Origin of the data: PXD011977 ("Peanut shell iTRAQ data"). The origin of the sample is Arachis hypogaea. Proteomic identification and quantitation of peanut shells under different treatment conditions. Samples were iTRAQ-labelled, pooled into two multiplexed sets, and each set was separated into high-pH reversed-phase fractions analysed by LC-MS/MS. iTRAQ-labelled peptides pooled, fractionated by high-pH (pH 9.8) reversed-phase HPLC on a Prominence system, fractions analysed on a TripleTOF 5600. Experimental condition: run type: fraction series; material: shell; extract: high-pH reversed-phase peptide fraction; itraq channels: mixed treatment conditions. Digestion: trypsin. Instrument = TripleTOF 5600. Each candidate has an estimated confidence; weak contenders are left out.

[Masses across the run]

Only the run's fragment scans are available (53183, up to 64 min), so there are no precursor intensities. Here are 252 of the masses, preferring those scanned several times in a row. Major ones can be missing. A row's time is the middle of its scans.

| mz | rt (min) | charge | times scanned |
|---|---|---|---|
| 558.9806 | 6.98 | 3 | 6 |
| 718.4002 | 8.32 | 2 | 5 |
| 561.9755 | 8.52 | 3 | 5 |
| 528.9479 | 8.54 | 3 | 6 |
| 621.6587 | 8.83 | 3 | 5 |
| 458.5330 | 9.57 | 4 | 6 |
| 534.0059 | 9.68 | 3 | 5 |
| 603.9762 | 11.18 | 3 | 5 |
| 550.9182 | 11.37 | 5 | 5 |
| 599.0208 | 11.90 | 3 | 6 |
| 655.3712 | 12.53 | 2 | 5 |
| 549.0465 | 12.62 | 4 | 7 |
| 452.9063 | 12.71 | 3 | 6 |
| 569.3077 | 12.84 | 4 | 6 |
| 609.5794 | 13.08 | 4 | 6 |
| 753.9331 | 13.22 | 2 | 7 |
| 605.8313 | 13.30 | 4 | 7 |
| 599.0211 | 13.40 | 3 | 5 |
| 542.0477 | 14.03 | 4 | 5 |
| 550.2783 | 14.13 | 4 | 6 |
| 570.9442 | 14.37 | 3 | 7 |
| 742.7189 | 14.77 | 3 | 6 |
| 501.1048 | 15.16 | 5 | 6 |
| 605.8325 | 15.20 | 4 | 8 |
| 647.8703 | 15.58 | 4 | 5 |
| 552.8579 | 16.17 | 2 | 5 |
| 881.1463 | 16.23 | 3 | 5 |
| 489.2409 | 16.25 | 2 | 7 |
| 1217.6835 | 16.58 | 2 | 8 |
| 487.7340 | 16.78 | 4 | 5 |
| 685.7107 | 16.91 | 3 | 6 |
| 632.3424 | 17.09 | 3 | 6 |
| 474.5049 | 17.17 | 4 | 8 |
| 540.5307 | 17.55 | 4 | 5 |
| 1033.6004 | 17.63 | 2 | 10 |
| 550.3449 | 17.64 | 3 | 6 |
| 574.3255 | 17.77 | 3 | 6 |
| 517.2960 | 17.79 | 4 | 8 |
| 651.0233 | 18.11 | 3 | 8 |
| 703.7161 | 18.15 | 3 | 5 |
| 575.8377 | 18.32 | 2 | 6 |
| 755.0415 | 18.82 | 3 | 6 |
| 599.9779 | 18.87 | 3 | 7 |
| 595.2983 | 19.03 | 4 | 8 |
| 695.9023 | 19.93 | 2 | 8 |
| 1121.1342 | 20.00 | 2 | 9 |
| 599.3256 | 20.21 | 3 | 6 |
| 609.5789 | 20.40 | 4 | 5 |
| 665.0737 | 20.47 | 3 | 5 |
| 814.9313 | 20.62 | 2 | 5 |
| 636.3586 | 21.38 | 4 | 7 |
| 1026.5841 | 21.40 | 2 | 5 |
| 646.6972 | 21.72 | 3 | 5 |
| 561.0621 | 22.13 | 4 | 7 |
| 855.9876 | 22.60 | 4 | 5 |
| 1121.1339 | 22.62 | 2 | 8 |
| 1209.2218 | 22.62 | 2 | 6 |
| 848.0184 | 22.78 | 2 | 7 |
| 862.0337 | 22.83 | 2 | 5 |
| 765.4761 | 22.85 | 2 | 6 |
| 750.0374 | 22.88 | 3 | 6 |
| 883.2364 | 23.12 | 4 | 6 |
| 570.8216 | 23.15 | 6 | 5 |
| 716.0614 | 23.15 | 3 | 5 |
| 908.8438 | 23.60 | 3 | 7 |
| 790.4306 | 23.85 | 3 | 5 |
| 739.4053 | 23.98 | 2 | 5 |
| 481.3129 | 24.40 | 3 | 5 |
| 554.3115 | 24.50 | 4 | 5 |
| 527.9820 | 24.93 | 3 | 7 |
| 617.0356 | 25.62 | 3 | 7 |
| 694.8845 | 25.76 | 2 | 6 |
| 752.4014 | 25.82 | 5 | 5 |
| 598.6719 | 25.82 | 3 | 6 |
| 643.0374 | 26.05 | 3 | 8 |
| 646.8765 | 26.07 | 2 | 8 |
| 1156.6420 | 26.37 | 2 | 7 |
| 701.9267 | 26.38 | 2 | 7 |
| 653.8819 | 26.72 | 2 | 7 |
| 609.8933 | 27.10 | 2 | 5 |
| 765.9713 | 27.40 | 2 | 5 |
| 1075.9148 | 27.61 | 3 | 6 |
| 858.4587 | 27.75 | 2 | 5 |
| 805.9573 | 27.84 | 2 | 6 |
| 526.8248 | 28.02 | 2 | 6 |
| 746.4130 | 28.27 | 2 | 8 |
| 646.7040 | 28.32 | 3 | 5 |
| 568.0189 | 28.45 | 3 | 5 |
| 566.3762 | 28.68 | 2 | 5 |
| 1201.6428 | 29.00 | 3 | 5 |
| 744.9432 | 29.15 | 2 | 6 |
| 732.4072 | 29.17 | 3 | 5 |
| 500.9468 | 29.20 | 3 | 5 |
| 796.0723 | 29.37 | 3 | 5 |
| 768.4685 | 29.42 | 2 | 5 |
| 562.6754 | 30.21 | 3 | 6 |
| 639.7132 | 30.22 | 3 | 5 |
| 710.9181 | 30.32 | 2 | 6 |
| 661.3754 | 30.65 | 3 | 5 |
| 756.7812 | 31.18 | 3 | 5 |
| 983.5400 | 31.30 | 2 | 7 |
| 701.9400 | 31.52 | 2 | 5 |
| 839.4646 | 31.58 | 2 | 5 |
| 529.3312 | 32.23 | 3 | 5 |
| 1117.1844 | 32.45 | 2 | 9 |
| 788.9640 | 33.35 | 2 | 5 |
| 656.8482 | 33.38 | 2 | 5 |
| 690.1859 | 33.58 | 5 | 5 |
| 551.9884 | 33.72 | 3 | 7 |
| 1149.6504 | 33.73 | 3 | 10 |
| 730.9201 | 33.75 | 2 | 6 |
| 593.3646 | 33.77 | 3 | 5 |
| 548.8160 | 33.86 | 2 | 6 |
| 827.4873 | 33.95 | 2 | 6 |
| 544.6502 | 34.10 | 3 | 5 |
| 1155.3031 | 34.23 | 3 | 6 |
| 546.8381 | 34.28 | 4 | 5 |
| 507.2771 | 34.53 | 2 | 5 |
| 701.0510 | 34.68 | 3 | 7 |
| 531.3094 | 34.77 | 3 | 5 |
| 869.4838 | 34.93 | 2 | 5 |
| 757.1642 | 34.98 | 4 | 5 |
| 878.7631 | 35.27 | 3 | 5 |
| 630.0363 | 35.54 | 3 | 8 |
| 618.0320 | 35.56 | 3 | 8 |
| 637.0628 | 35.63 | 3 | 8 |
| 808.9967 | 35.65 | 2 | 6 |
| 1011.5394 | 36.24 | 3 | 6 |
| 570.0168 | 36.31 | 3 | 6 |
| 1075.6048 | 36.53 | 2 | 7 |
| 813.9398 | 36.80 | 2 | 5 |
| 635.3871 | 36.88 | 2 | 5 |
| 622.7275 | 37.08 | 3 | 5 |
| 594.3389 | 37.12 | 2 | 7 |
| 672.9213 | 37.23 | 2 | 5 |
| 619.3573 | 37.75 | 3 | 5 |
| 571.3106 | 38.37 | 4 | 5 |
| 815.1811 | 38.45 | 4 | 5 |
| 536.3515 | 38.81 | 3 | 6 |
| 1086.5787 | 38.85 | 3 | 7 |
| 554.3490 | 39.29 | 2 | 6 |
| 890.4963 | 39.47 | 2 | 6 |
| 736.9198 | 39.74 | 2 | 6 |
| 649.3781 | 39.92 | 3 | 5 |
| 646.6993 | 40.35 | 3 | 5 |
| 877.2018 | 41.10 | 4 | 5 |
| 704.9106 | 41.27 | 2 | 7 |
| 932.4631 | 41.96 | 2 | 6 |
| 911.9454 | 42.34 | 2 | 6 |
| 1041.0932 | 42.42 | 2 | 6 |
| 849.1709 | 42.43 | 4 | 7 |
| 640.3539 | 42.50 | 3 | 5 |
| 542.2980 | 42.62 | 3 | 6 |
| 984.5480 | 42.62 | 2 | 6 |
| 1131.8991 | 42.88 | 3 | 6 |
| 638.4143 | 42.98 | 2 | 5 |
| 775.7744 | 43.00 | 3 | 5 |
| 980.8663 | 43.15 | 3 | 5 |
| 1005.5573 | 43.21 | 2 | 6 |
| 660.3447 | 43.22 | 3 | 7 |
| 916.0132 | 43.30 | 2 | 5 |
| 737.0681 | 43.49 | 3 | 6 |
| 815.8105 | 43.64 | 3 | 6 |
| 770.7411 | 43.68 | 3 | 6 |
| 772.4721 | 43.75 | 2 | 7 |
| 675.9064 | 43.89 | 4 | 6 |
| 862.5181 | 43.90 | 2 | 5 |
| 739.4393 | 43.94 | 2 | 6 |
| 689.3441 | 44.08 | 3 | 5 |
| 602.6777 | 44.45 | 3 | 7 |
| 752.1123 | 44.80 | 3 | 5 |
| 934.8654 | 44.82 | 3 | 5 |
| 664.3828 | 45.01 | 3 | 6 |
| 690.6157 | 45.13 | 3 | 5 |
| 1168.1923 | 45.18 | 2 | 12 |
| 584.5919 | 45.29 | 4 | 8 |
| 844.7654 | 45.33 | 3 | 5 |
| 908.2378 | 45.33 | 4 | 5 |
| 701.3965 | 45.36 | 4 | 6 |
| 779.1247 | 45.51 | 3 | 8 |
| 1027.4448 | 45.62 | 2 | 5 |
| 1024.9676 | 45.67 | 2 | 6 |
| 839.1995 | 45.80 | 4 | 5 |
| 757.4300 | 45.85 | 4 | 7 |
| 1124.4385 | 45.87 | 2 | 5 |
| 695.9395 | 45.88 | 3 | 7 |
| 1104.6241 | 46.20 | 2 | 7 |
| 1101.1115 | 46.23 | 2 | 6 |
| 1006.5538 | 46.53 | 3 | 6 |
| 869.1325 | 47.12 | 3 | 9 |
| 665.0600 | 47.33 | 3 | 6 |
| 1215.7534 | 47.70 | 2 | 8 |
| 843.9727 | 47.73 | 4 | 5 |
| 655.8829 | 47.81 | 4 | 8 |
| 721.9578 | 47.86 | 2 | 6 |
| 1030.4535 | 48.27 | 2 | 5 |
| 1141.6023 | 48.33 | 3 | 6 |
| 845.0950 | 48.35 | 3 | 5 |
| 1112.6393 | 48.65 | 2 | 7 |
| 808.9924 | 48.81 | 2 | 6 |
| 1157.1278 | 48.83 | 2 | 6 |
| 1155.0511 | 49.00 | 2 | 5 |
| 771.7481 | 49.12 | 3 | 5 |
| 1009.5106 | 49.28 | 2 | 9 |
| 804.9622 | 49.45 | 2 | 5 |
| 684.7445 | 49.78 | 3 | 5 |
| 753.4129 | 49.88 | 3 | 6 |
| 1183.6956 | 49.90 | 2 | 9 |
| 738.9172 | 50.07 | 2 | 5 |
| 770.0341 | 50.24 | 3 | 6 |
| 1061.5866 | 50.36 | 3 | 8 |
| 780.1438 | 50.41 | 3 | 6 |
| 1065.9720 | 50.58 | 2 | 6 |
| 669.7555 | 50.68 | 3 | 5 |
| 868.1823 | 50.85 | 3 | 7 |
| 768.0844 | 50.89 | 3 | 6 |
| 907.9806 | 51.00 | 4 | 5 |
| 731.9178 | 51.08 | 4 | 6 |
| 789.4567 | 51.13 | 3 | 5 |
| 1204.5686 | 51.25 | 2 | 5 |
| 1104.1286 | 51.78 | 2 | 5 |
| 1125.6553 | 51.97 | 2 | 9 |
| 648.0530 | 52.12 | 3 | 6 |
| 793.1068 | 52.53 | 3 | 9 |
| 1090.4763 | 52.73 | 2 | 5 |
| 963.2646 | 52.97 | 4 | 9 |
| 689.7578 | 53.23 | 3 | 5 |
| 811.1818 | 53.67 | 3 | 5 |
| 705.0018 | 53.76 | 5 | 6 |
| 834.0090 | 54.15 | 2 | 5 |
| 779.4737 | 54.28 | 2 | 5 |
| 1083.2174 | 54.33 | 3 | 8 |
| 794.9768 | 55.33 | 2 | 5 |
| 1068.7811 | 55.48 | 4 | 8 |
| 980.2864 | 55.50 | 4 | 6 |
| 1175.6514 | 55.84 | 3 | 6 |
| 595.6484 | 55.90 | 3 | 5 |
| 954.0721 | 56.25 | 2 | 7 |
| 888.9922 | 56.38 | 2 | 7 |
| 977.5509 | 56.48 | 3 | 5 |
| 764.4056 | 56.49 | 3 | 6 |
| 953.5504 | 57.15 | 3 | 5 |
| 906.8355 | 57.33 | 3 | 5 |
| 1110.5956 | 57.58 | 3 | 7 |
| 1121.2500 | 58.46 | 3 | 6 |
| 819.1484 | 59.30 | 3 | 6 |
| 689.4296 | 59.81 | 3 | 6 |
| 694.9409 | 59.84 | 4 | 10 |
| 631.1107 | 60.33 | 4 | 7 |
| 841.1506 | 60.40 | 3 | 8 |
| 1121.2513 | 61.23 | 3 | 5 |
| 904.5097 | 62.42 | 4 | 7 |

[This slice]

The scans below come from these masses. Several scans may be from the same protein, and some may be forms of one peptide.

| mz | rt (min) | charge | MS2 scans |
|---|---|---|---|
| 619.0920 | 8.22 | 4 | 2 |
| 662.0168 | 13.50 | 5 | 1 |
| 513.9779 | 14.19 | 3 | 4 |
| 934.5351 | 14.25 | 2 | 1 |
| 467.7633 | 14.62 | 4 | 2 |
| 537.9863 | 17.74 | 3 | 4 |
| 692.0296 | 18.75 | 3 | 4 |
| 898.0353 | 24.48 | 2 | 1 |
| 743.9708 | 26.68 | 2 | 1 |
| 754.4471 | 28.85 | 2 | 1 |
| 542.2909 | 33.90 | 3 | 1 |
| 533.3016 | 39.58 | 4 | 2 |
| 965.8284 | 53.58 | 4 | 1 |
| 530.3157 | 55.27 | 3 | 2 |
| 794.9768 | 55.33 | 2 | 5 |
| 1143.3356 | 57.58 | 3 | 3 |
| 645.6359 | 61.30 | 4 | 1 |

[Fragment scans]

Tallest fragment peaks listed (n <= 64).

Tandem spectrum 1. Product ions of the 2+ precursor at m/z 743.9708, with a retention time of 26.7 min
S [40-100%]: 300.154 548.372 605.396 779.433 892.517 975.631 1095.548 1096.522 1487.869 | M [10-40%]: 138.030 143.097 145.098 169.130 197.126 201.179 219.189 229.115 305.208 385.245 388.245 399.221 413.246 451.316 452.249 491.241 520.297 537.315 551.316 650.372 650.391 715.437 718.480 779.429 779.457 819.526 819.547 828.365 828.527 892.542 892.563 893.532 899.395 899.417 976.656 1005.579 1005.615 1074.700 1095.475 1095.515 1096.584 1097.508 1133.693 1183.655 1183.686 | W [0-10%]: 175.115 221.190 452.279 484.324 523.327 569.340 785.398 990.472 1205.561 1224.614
Suggested sequence: LADLVGVTLGPK(itraq8) (99%)
Fragment matches:
300.154,b3
385.245,a4
413.246,b4
451.316,y1
548.372,y2
551.316,b6-H2O
569.340,b6
605.396,y3
650.391,b7-H2O
718.480,y4
819.526,y5
975.631,y7
1074.700,y8

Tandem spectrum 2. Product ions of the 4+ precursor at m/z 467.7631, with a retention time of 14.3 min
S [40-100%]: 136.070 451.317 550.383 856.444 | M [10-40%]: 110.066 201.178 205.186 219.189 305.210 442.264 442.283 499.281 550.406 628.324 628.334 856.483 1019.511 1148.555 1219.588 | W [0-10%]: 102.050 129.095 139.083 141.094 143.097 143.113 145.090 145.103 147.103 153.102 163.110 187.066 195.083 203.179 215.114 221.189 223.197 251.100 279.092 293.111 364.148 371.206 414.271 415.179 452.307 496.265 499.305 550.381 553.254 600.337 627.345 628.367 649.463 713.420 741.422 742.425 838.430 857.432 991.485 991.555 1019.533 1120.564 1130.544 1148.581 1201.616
Suggested sequence: (itraq8)-HGEIDYEAVVK(itraq8) (99%)
Fragment matches:
293.111,internal YE
305.210,cleaved tag
364.148,internal YEA
371.206,b4++
414.271,a1
415.179,internal GEID
442.264,b1
451.317,y1
550.383,y2
600.337,a3
628.334,b3
649.463,y3
713.420,a4
741.422,b4
838.430,b5-H2O
856.444,b5
1019.511,b6
1130.544,b7-H2O
1148.555,b7
1219.588,b8

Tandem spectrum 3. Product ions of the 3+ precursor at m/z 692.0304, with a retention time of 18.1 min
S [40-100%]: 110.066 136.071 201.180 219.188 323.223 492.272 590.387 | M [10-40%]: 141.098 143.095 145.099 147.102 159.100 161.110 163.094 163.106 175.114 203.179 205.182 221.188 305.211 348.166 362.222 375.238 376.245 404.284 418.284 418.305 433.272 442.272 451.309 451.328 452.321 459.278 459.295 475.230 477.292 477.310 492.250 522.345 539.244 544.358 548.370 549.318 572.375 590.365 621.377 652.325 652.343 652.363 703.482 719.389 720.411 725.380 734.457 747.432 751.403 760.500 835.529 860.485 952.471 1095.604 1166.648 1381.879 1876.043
Suggested sequence: (itraq8)-ATLIGSSTSSC(cam)NVPGYR (90%)
Fragment matches:
175.114,y1
305.211,cleaved tag
376.245,b1
459.278,b2-H2O
475.230,y4-NH3
477.292,b2
492.250,y4

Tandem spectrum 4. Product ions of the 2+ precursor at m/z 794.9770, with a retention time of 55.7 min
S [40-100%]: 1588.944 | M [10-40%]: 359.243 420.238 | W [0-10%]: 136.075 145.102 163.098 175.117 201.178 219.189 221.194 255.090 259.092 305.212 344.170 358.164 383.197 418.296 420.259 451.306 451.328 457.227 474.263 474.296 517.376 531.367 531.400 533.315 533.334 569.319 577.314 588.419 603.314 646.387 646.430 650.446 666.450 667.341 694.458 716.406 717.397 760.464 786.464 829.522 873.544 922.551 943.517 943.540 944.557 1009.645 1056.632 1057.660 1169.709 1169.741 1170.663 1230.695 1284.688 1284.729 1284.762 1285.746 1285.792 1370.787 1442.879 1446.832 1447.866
Suggested sequence: (itraq8)-DLINILEDAIR (99%)
Fragment matches:
175.117,y1
359.243,y3
420.238,b1
474.263,y4
533.315,b2
603.314,y5
716.406,y6
760.464,b4
786.464,prec-NH3++
873.544,b5
943.517,y8
1056.632,y9
1169.709,y10
1230.695,b8
1284.688,b9-NH3

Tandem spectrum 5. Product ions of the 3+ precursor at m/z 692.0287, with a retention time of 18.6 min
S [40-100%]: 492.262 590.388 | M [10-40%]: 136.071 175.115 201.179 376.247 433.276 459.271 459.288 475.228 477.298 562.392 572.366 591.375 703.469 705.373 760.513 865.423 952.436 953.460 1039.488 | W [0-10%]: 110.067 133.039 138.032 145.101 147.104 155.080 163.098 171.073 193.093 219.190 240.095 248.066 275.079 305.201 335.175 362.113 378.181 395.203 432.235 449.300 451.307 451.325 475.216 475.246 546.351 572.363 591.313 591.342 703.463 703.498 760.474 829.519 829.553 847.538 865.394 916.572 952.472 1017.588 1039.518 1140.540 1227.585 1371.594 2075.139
The same precursor as scan 3 and at about the same time. The peaks in common include scan 3's b1, b2 and y4.
Suggested sequence: (itraq8)-ATLIGSSTSSC(cam)NVPGYR (99%)
Fragment matches:
155.080,internal PG
275.079,internal C(cam)N
362.113,internal SC(cam)N
376.247,b1
378.181,y3-NH3
395.203,y3
449.300,a2
459.288,b2-H2O
475.228,y4-NH3
477.298,b2
492.262,y4
562.392,a3
572.366,b3-H2O
590.388,b3
591.313,y5
703.463,b4
705.373,y6
760.474,b5
829.519,b6-H2O
865.394,y7
952.436,y8
1017.588,b8-H2O
1371.594,y13

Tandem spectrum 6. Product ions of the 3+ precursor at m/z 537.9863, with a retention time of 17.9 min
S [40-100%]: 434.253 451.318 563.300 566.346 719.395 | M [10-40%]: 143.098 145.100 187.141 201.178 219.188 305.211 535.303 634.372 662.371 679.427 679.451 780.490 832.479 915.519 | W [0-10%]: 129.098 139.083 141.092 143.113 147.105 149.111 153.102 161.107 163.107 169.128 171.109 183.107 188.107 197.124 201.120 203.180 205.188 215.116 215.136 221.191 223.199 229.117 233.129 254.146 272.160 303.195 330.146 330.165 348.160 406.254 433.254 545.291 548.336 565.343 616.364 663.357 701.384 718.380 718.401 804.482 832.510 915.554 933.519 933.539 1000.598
Suggested sequence: (itraq8)-EEVGLTLDK(itraq8) (99%)
Fragment matches:
229.117,internal EV
272.160,internal GLT
330.165,internal TLD
406.254,a1
434.253,b1
451.318,y1
535.303,a2
545.291,b2-H2O
548.336,y2-H2O
563.300,b2
566.346,y2
634.372,a3
662.371,b3
679.427,y3
701.384,b4-H2O
719.395,b4
780.490,y4
804.482,a5
832.479,b5
915.519,b6-H2O
933.519,b6
933.539,y6-NH3

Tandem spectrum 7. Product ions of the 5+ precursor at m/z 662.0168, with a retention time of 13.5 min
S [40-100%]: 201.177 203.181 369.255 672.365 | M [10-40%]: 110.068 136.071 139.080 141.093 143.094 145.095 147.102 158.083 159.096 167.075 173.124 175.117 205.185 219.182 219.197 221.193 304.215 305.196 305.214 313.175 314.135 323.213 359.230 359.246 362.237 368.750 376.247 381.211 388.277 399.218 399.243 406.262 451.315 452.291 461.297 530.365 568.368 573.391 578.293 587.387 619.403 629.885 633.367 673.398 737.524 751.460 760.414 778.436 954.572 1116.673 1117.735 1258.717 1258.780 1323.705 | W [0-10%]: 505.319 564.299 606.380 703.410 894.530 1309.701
Suggested sequence: (itraq8)-K(itraq8)PSITVVQGPK(itraq8)PGK(itraq8)PTDLAR (90%)
Fragment matches:
175.117,y1
305.214,cleaved tag
314.135,internal PTD
359.246,y3
369.255,b1++
452.291,b3-H2O++
461.297,b3++
568.368,b5++
629.885,y9++
672.365,y6
737.524,b1
751.460,b9-NH3++
1117.735,b5-H2O

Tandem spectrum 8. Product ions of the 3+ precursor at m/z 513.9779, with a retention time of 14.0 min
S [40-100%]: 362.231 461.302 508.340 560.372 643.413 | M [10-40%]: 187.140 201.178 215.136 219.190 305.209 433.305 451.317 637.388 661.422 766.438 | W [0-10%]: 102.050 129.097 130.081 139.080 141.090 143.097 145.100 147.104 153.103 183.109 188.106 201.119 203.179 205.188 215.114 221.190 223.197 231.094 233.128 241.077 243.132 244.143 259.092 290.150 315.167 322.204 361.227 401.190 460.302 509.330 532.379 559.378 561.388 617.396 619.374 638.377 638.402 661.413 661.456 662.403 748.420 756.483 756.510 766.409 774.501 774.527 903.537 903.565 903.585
Suggested sequence: (itraq8)-GVVTLEEGK(itraq8) (99%)
Fragment matches:
243.132,internal LE
259.092,internal EE
362.231,b1
433.305,a2
451.317,y1
461.302,b2
508.340,y2
532.379,a3
560.372,b3
619.374,y3-H2O
637.388,y3
643.413,b4-H2O
661.422,b4
748.420,y4-H2O
756.483,b5-H2O
766.438,y4
774.501,b5
903.537,b6

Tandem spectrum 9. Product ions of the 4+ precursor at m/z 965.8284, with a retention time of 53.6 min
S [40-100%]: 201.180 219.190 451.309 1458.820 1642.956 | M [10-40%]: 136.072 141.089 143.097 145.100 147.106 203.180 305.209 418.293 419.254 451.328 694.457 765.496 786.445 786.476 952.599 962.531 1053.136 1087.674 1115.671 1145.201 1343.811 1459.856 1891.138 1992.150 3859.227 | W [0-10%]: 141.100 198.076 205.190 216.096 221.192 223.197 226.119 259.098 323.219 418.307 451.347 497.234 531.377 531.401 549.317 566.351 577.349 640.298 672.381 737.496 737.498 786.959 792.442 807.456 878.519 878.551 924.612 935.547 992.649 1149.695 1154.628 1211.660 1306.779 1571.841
Suggested sequence: (itraq8)-K(itraq8)SQYLDDIAILTGGTVIREEVGLTLDK(itraq8) (90%)
Fragment matches:
451.328,y1
549.317,y2-NH3
566.351,y2
672.381,b6++
737.498,b1
786.445,b8++
878.519,b10++
924.612,a3
952.599,b3
1053.136,y17++
1087.674,a4
1115.671,b4
1145.201,y19++
1343.811,b6
1458.820,b7
1642.956,b9
1992.150,y16

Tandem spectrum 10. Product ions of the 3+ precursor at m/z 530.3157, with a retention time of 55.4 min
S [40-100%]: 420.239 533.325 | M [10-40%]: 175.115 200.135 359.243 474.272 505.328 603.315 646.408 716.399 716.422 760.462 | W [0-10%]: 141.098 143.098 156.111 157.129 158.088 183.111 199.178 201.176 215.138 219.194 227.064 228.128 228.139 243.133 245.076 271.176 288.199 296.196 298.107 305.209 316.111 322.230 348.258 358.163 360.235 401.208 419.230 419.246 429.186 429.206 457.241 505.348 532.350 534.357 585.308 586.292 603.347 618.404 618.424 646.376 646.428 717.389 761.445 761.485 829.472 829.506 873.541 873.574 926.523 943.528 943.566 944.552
The same neutral mass as scan 4, at another charge and at about the same time. The peaks in common include that scan's b2, b4, b5, y3, y4, y5, y6 and y8.
Suggested sequence: (itraq8)-DLINILEDAIR (99%)
Fragment matches:
271.176,y2-NH3
288.199,y2
358.163,internal LED
359.243,y3
420.239,b1
457.241,y4-NH3
474.272,y4
505.328,a2
533.325,b2
585.308,y5-H2O
586.292,y5-NH3
603.315,y5
618.404,a3
646.408,b3
716.399,y6
760.462,b4
829.472,y7
873.541,b5
943.528,y8

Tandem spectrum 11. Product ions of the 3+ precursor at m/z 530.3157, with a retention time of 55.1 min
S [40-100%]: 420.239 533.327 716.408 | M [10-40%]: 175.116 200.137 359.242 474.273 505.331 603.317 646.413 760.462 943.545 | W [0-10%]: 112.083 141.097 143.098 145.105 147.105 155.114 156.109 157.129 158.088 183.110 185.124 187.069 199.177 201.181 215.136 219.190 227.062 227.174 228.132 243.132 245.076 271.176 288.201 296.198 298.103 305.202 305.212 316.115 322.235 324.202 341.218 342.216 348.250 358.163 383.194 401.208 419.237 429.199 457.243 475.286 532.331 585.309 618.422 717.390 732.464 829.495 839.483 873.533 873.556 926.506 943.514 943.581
The same precursor as scan 10 and at about the same time. The peaks in common include scan 10's b4, b5, y2, y3, y4, y5, y6 and y8.
Suggested sequence: (itraq8)-DLINILEDAIR (99%)
Fragment matches:
175.116,y1
227.174,internal LI
245.076,internal ED
271.176,y2-NH3
288.201,y2
298.103,internal EDA-H2O
305.212,cleaved tag
316.115,internal EDA
341.218,internal LIN
342.216,y3-NH3
358.163,internal LED
359.242,y3
420.239,b1
429.199,internal LEDA
457.243,y4-NH3
474.273,y4
505.331,a2
533.327,b2
585.309,y5-H2O
603.317,y5
618.422,a3
646.413,b3
716.408,y6
732.464,a4
760.462,b4
829.495,y7
873.533,b5
926.506,y8-NH3
943.514,y8

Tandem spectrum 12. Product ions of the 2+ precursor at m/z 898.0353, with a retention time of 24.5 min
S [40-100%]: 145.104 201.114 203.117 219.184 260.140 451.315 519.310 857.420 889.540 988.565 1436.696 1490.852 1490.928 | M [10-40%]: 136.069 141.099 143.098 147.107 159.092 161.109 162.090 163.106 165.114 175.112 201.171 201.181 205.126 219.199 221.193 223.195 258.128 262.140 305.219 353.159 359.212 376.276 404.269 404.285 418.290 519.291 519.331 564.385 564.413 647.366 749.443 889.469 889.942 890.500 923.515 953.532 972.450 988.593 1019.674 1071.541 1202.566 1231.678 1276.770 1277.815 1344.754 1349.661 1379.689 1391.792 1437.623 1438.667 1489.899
Suggested sequence: (itraq8)-VDQELVNEIK(itraq8) (99%)
Fragment matches:
404.285,b1
451.315,y1
519.310,b2
564.413,y2
647.366,b3
889.540,y5-NH3
988.565,b6
1231.678,b8
1276.770,y8
1344.754,b9
1391.792,y9

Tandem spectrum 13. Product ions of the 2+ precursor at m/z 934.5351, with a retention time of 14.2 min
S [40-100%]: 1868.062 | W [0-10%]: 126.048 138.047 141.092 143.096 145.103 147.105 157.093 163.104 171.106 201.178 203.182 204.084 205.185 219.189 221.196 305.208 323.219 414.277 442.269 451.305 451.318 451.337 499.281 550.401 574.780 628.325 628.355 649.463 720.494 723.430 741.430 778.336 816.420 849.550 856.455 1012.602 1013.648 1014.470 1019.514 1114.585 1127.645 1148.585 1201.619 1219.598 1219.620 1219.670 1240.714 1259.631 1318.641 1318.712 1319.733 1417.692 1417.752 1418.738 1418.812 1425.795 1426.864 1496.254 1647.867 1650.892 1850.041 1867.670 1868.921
Same neutral mass as scan 2, in a different charge state and at about the same time. Recurring here: that scan's b1, b3, b4, b5, b6, b8, y1 and y3.
Suggested sequence: (itraq8)-HGEIDYEAVVK(itraq8) (99%)
Fragment matches:
414.277,a1
442.269,b1
451.318,y1
574.780,b7++
628.325,b3
649.463,y3
720.494,y4
741.430,b4
849.550,y5
856.455,b5
1012.602,y6
1019.514,b6
1127.645,y7
1219.598,b8
1240.714,y8
1318.641,b9
1417.752,b10

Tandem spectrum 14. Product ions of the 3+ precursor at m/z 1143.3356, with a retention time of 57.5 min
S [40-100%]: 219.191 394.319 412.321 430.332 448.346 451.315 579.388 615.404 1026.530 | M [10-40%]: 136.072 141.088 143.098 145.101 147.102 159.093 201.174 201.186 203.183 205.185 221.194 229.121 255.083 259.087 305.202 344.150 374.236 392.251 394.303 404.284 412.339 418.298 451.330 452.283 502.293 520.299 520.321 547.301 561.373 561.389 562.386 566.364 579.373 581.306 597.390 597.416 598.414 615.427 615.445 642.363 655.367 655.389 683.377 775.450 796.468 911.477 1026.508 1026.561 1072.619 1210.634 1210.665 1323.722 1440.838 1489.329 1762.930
Against scan 9, this peptide measures about 432.30 Da lighter. Moved by the same mass: scan 9's b3 to 520.299 (b2 here), b4 to 683.377 (b3 here), b7 to 1026.508 (b6 here), b9 to 1210.634 (b8 here).
Suggested sequence: (itraq8)-SQYLDDIAILTGGTVIREEVGLTLDK(itraq8) (90%)
Fragment matches:
392.251,b1
451.315,y1
502.293,b2-H2O
520.299,b2
655.367,a3
683.377,b3
796.468,b4
911.477,b5
1026.508,b6
1210.634,b8
1323.722,b9
1489.329,b25++

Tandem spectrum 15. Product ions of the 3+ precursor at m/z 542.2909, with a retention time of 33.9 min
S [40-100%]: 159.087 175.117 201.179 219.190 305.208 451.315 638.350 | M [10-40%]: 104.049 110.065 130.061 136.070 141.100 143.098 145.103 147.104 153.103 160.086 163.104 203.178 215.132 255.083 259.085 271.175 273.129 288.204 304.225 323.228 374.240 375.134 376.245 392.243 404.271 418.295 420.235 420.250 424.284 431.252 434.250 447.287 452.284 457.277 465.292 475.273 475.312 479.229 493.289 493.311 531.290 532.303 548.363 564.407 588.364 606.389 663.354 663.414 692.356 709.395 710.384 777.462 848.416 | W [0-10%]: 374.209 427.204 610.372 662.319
Suggested sequence: (itraq8)-STLGNWMNEIR (99%)
Fragment matches:
175.117,y1
271.175,y2-NH3
288.204,y2
392.243,b1
465.292,a2
475.273,b2-H2O
493.289,b2
531.290,y4
588.364,b3-H2O
662.319,y5
848.416,y6

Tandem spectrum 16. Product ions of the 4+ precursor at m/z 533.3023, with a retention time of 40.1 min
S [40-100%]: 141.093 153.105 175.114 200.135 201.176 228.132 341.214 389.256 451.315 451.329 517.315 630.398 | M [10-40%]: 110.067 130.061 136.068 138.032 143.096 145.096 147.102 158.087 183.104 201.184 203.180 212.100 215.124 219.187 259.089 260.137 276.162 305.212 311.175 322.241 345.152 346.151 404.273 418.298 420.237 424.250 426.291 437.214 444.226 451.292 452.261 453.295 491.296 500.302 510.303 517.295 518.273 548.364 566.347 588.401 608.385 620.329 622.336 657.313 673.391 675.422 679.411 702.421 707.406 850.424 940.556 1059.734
Suggested sequence: no reliable match

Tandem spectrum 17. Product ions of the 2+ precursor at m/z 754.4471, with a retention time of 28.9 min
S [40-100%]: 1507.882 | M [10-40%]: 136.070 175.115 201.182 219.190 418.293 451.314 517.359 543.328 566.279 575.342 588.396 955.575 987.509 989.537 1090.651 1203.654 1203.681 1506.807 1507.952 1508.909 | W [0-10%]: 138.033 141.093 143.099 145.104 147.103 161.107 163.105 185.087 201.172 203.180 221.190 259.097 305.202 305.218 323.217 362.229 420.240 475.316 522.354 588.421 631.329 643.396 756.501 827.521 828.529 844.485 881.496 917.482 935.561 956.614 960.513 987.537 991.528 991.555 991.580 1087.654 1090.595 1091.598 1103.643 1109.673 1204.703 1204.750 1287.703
Suggested sequence: (itraq8)-IVFSVDGTPIR (55%)
Fragment matches:
418.293,b1
517.359,b2
543.328,y5
991.528,y9
1090.595,y10
1507.882,prec

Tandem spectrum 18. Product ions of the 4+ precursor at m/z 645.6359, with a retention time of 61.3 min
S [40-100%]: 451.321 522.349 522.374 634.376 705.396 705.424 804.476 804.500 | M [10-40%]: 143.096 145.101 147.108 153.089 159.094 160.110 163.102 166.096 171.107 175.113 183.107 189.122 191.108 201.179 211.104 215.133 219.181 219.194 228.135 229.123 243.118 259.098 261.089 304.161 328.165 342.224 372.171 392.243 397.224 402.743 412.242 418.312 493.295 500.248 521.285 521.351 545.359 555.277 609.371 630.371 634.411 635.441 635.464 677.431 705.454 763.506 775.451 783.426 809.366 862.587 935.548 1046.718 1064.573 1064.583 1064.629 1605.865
Suggested sequence: (itraq8)-SELAVMELEVQALVQLAK(itraq8) (99%)
Fragment matches:
392.243,b1
451.321,y1
493.295,a2
521.285,b2
522.349,y2
634.376,b3
635.441,y3
705.396,b4
763.506,y4
804.476,b5
1064.573,b7

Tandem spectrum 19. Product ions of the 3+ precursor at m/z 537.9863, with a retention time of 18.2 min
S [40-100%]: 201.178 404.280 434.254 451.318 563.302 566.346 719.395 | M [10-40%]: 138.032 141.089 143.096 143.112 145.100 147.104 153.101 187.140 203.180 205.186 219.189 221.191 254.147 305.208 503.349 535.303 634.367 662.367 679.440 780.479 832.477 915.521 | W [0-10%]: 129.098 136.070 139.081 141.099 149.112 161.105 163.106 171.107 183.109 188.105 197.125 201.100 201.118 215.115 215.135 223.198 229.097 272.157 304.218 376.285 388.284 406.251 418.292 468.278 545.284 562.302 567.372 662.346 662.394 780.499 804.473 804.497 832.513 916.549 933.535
Same precursor as scan 6 and at about the same time. Recurring here: scan 6's b3, b4, b5, b6, y1, y2, y3 and y4.
Suggested sequence: (itraq8)-EEVGLTLDK(itraq8) (99%)
Fragment matches:
434.254,b1
451.318,y1
535.303,a2
545.284,b2-H2O
563.302,b2
566.346,y2
634.367,a3
662.367,b3
662.394,y3-NH3
679.440,y3
719.395,b4
780.479,y4
832.477,b5
915.521,b6-H2O
933.535,b6

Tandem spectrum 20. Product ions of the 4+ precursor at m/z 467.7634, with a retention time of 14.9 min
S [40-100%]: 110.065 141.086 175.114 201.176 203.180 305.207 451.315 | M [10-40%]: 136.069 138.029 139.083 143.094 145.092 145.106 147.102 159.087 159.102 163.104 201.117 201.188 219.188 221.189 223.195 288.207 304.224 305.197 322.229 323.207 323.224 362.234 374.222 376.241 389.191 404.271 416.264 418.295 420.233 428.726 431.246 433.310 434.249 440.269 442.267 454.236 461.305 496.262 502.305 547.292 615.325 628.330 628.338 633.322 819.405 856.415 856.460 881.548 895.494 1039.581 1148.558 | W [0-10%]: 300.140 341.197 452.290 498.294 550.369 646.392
Same precursor as scan 2. Recurring here: scan 2's b1, b3, b5, b7 and y1.
Suggested sequence: (itraq8)-HGEIDYEAVVK(itraq8) (90%)
Fragment matches:
416.264,y5-H2O++
428.726,b5++
433.310,y1-H2O
442.267,b1
451.315,y1
498.294,y6-NH3++
628.338,b3
856.460,b5
1148.558,b7

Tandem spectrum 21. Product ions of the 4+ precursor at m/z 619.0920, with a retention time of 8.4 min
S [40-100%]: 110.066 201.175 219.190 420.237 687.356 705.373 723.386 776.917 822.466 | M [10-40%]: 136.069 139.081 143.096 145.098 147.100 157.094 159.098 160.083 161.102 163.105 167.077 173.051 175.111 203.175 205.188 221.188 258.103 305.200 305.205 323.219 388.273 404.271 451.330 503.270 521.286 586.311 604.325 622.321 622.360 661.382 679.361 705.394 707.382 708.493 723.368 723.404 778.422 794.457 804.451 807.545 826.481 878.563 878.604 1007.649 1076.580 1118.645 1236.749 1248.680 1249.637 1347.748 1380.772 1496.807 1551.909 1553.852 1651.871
Suggested sequence: (itraq8)-DTTTVVGDGSTQEAVTK(itraq8)R (90%)
Fragment matches:
404.271,y4++
420.237,b1
503.270,b2-H2O
521.286,b2
604.325,b3-H2O
705.373,b4-H2O
723.386,b4
776.917,y12++
794.457,a5
804.451,b5-H2O
807.545,y4
822.466,b5
878.563,y5
1118.645,y7-NH3
1380.772,y10
1651.871,y13

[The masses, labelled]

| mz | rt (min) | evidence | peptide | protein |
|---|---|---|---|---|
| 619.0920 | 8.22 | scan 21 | (itraq8)-DTTTVVGDGSTQEAVTK(itraq8)R | a variant or close relative of RuBisCO large subunit-binding protein subunit beta (A0A445CHI2) |
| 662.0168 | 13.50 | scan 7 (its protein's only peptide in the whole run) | (itraq8)-K(itraq8)PSITVVQGPK(itraq8)PGK(itraq8)PTDLAR | Clathrin light chain (A0A444WYA2) (rests on one peptide) |
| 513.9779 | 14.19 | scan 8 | (itraq8)-GVVTLEEGK(itraq8) | RuBisCO large subunit-binding protein subunit beta (A0A445CHI2) |
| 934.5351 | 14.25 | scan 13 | (itraq8)-HGEIDYEAVVK(itraq8) | MHD domain-containing protein (A0A444YGE5) |
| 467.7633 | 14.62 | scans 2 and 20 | (itraq8)-HGEIDYEAVVK(itraq8) | MHD domain-containing protein (A0A444YGE5) |
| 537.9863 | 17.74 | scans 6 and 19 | (itraq8)-EEVGLTLDK(itraq8) | RuBisCO large subunit-binding protein subunit beta (A0A445CHI2) |
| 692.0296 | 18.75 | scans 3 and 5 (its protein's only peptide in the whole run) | (itraq8)-ATLIGSSTSSC(cam)NVPGYR | Pollen Ole e 1 allergen and extensin family protein (A0A445CTZ8) (rests on one peptide) |
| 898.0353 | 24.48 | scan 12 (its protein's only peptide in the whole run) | (itraq8)-VDQELVNEIK(itraq8) | Scarecrow-like protein (A0A445BVH6) (rests on one peptide) |
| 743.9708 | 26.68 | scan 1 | LADLVGVTLGPK(itraq8) | RuBisCO large subunit-binding protein subunit beta (A0A445CHI2) |
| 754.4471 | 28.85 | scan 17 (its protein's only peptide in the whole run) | (itraq8)-IVFSVDGTPIR (uncertain) | Xyloglucan endotransglucosylase/hydrolase (A0A445AV44), if the peptide is right (rests on one peptide) |
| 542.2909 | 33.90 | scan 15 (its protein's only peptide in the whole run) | (itraq8)-STLGNWMNEIR | ISWI chromatin-remodeling complex ATPase (A0A445C2G8) (rests on one peptide) |
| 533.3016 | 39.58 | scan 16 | unknown | - |
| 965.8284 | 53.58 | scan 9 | (itraq8)-K(itraq8)SQYLDDIAILTGGTVIREEVGLTLDK(itraq8) | RuBisCO large subunit-binding protein subunit beta (A0A445CHI2) |
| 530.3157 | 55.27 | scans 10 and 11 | (itraq8)-DLINILEDAIR | RuBisCO large subunit-binding protein subunit beta (A0A445CHI2) |
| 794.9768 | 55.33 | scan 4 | (itraq8)-DLINILEDAIR | RuBisCO large subunit-binding protein subunit beta (A0A445CHI2) |
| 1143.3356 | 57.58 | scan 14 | (itraq8)-SQYLDDIAILTGGTVIREEVGLTLDK(itraq8) | RuBisCO large subunit-binding protein subunit beta (A0A445CHI2) |
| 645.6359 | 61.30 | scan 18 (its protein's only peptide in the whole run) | (itraq8)-SELAVMELEVQALVQLAK(itraq8) | AMP-activated protein kinase glycogen-binding domain-containing protein (A0A444ZWF1) (rests on one peptide) |

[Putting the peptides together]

- Scans 1, 4, 6, 8, 9, 10, 11, 14, 19 and 21: 7 peptides of RuBisCO large subunit-binding protein subunit beta (Ahy_A07g036963, A0A445CHI2) or of its close relatives.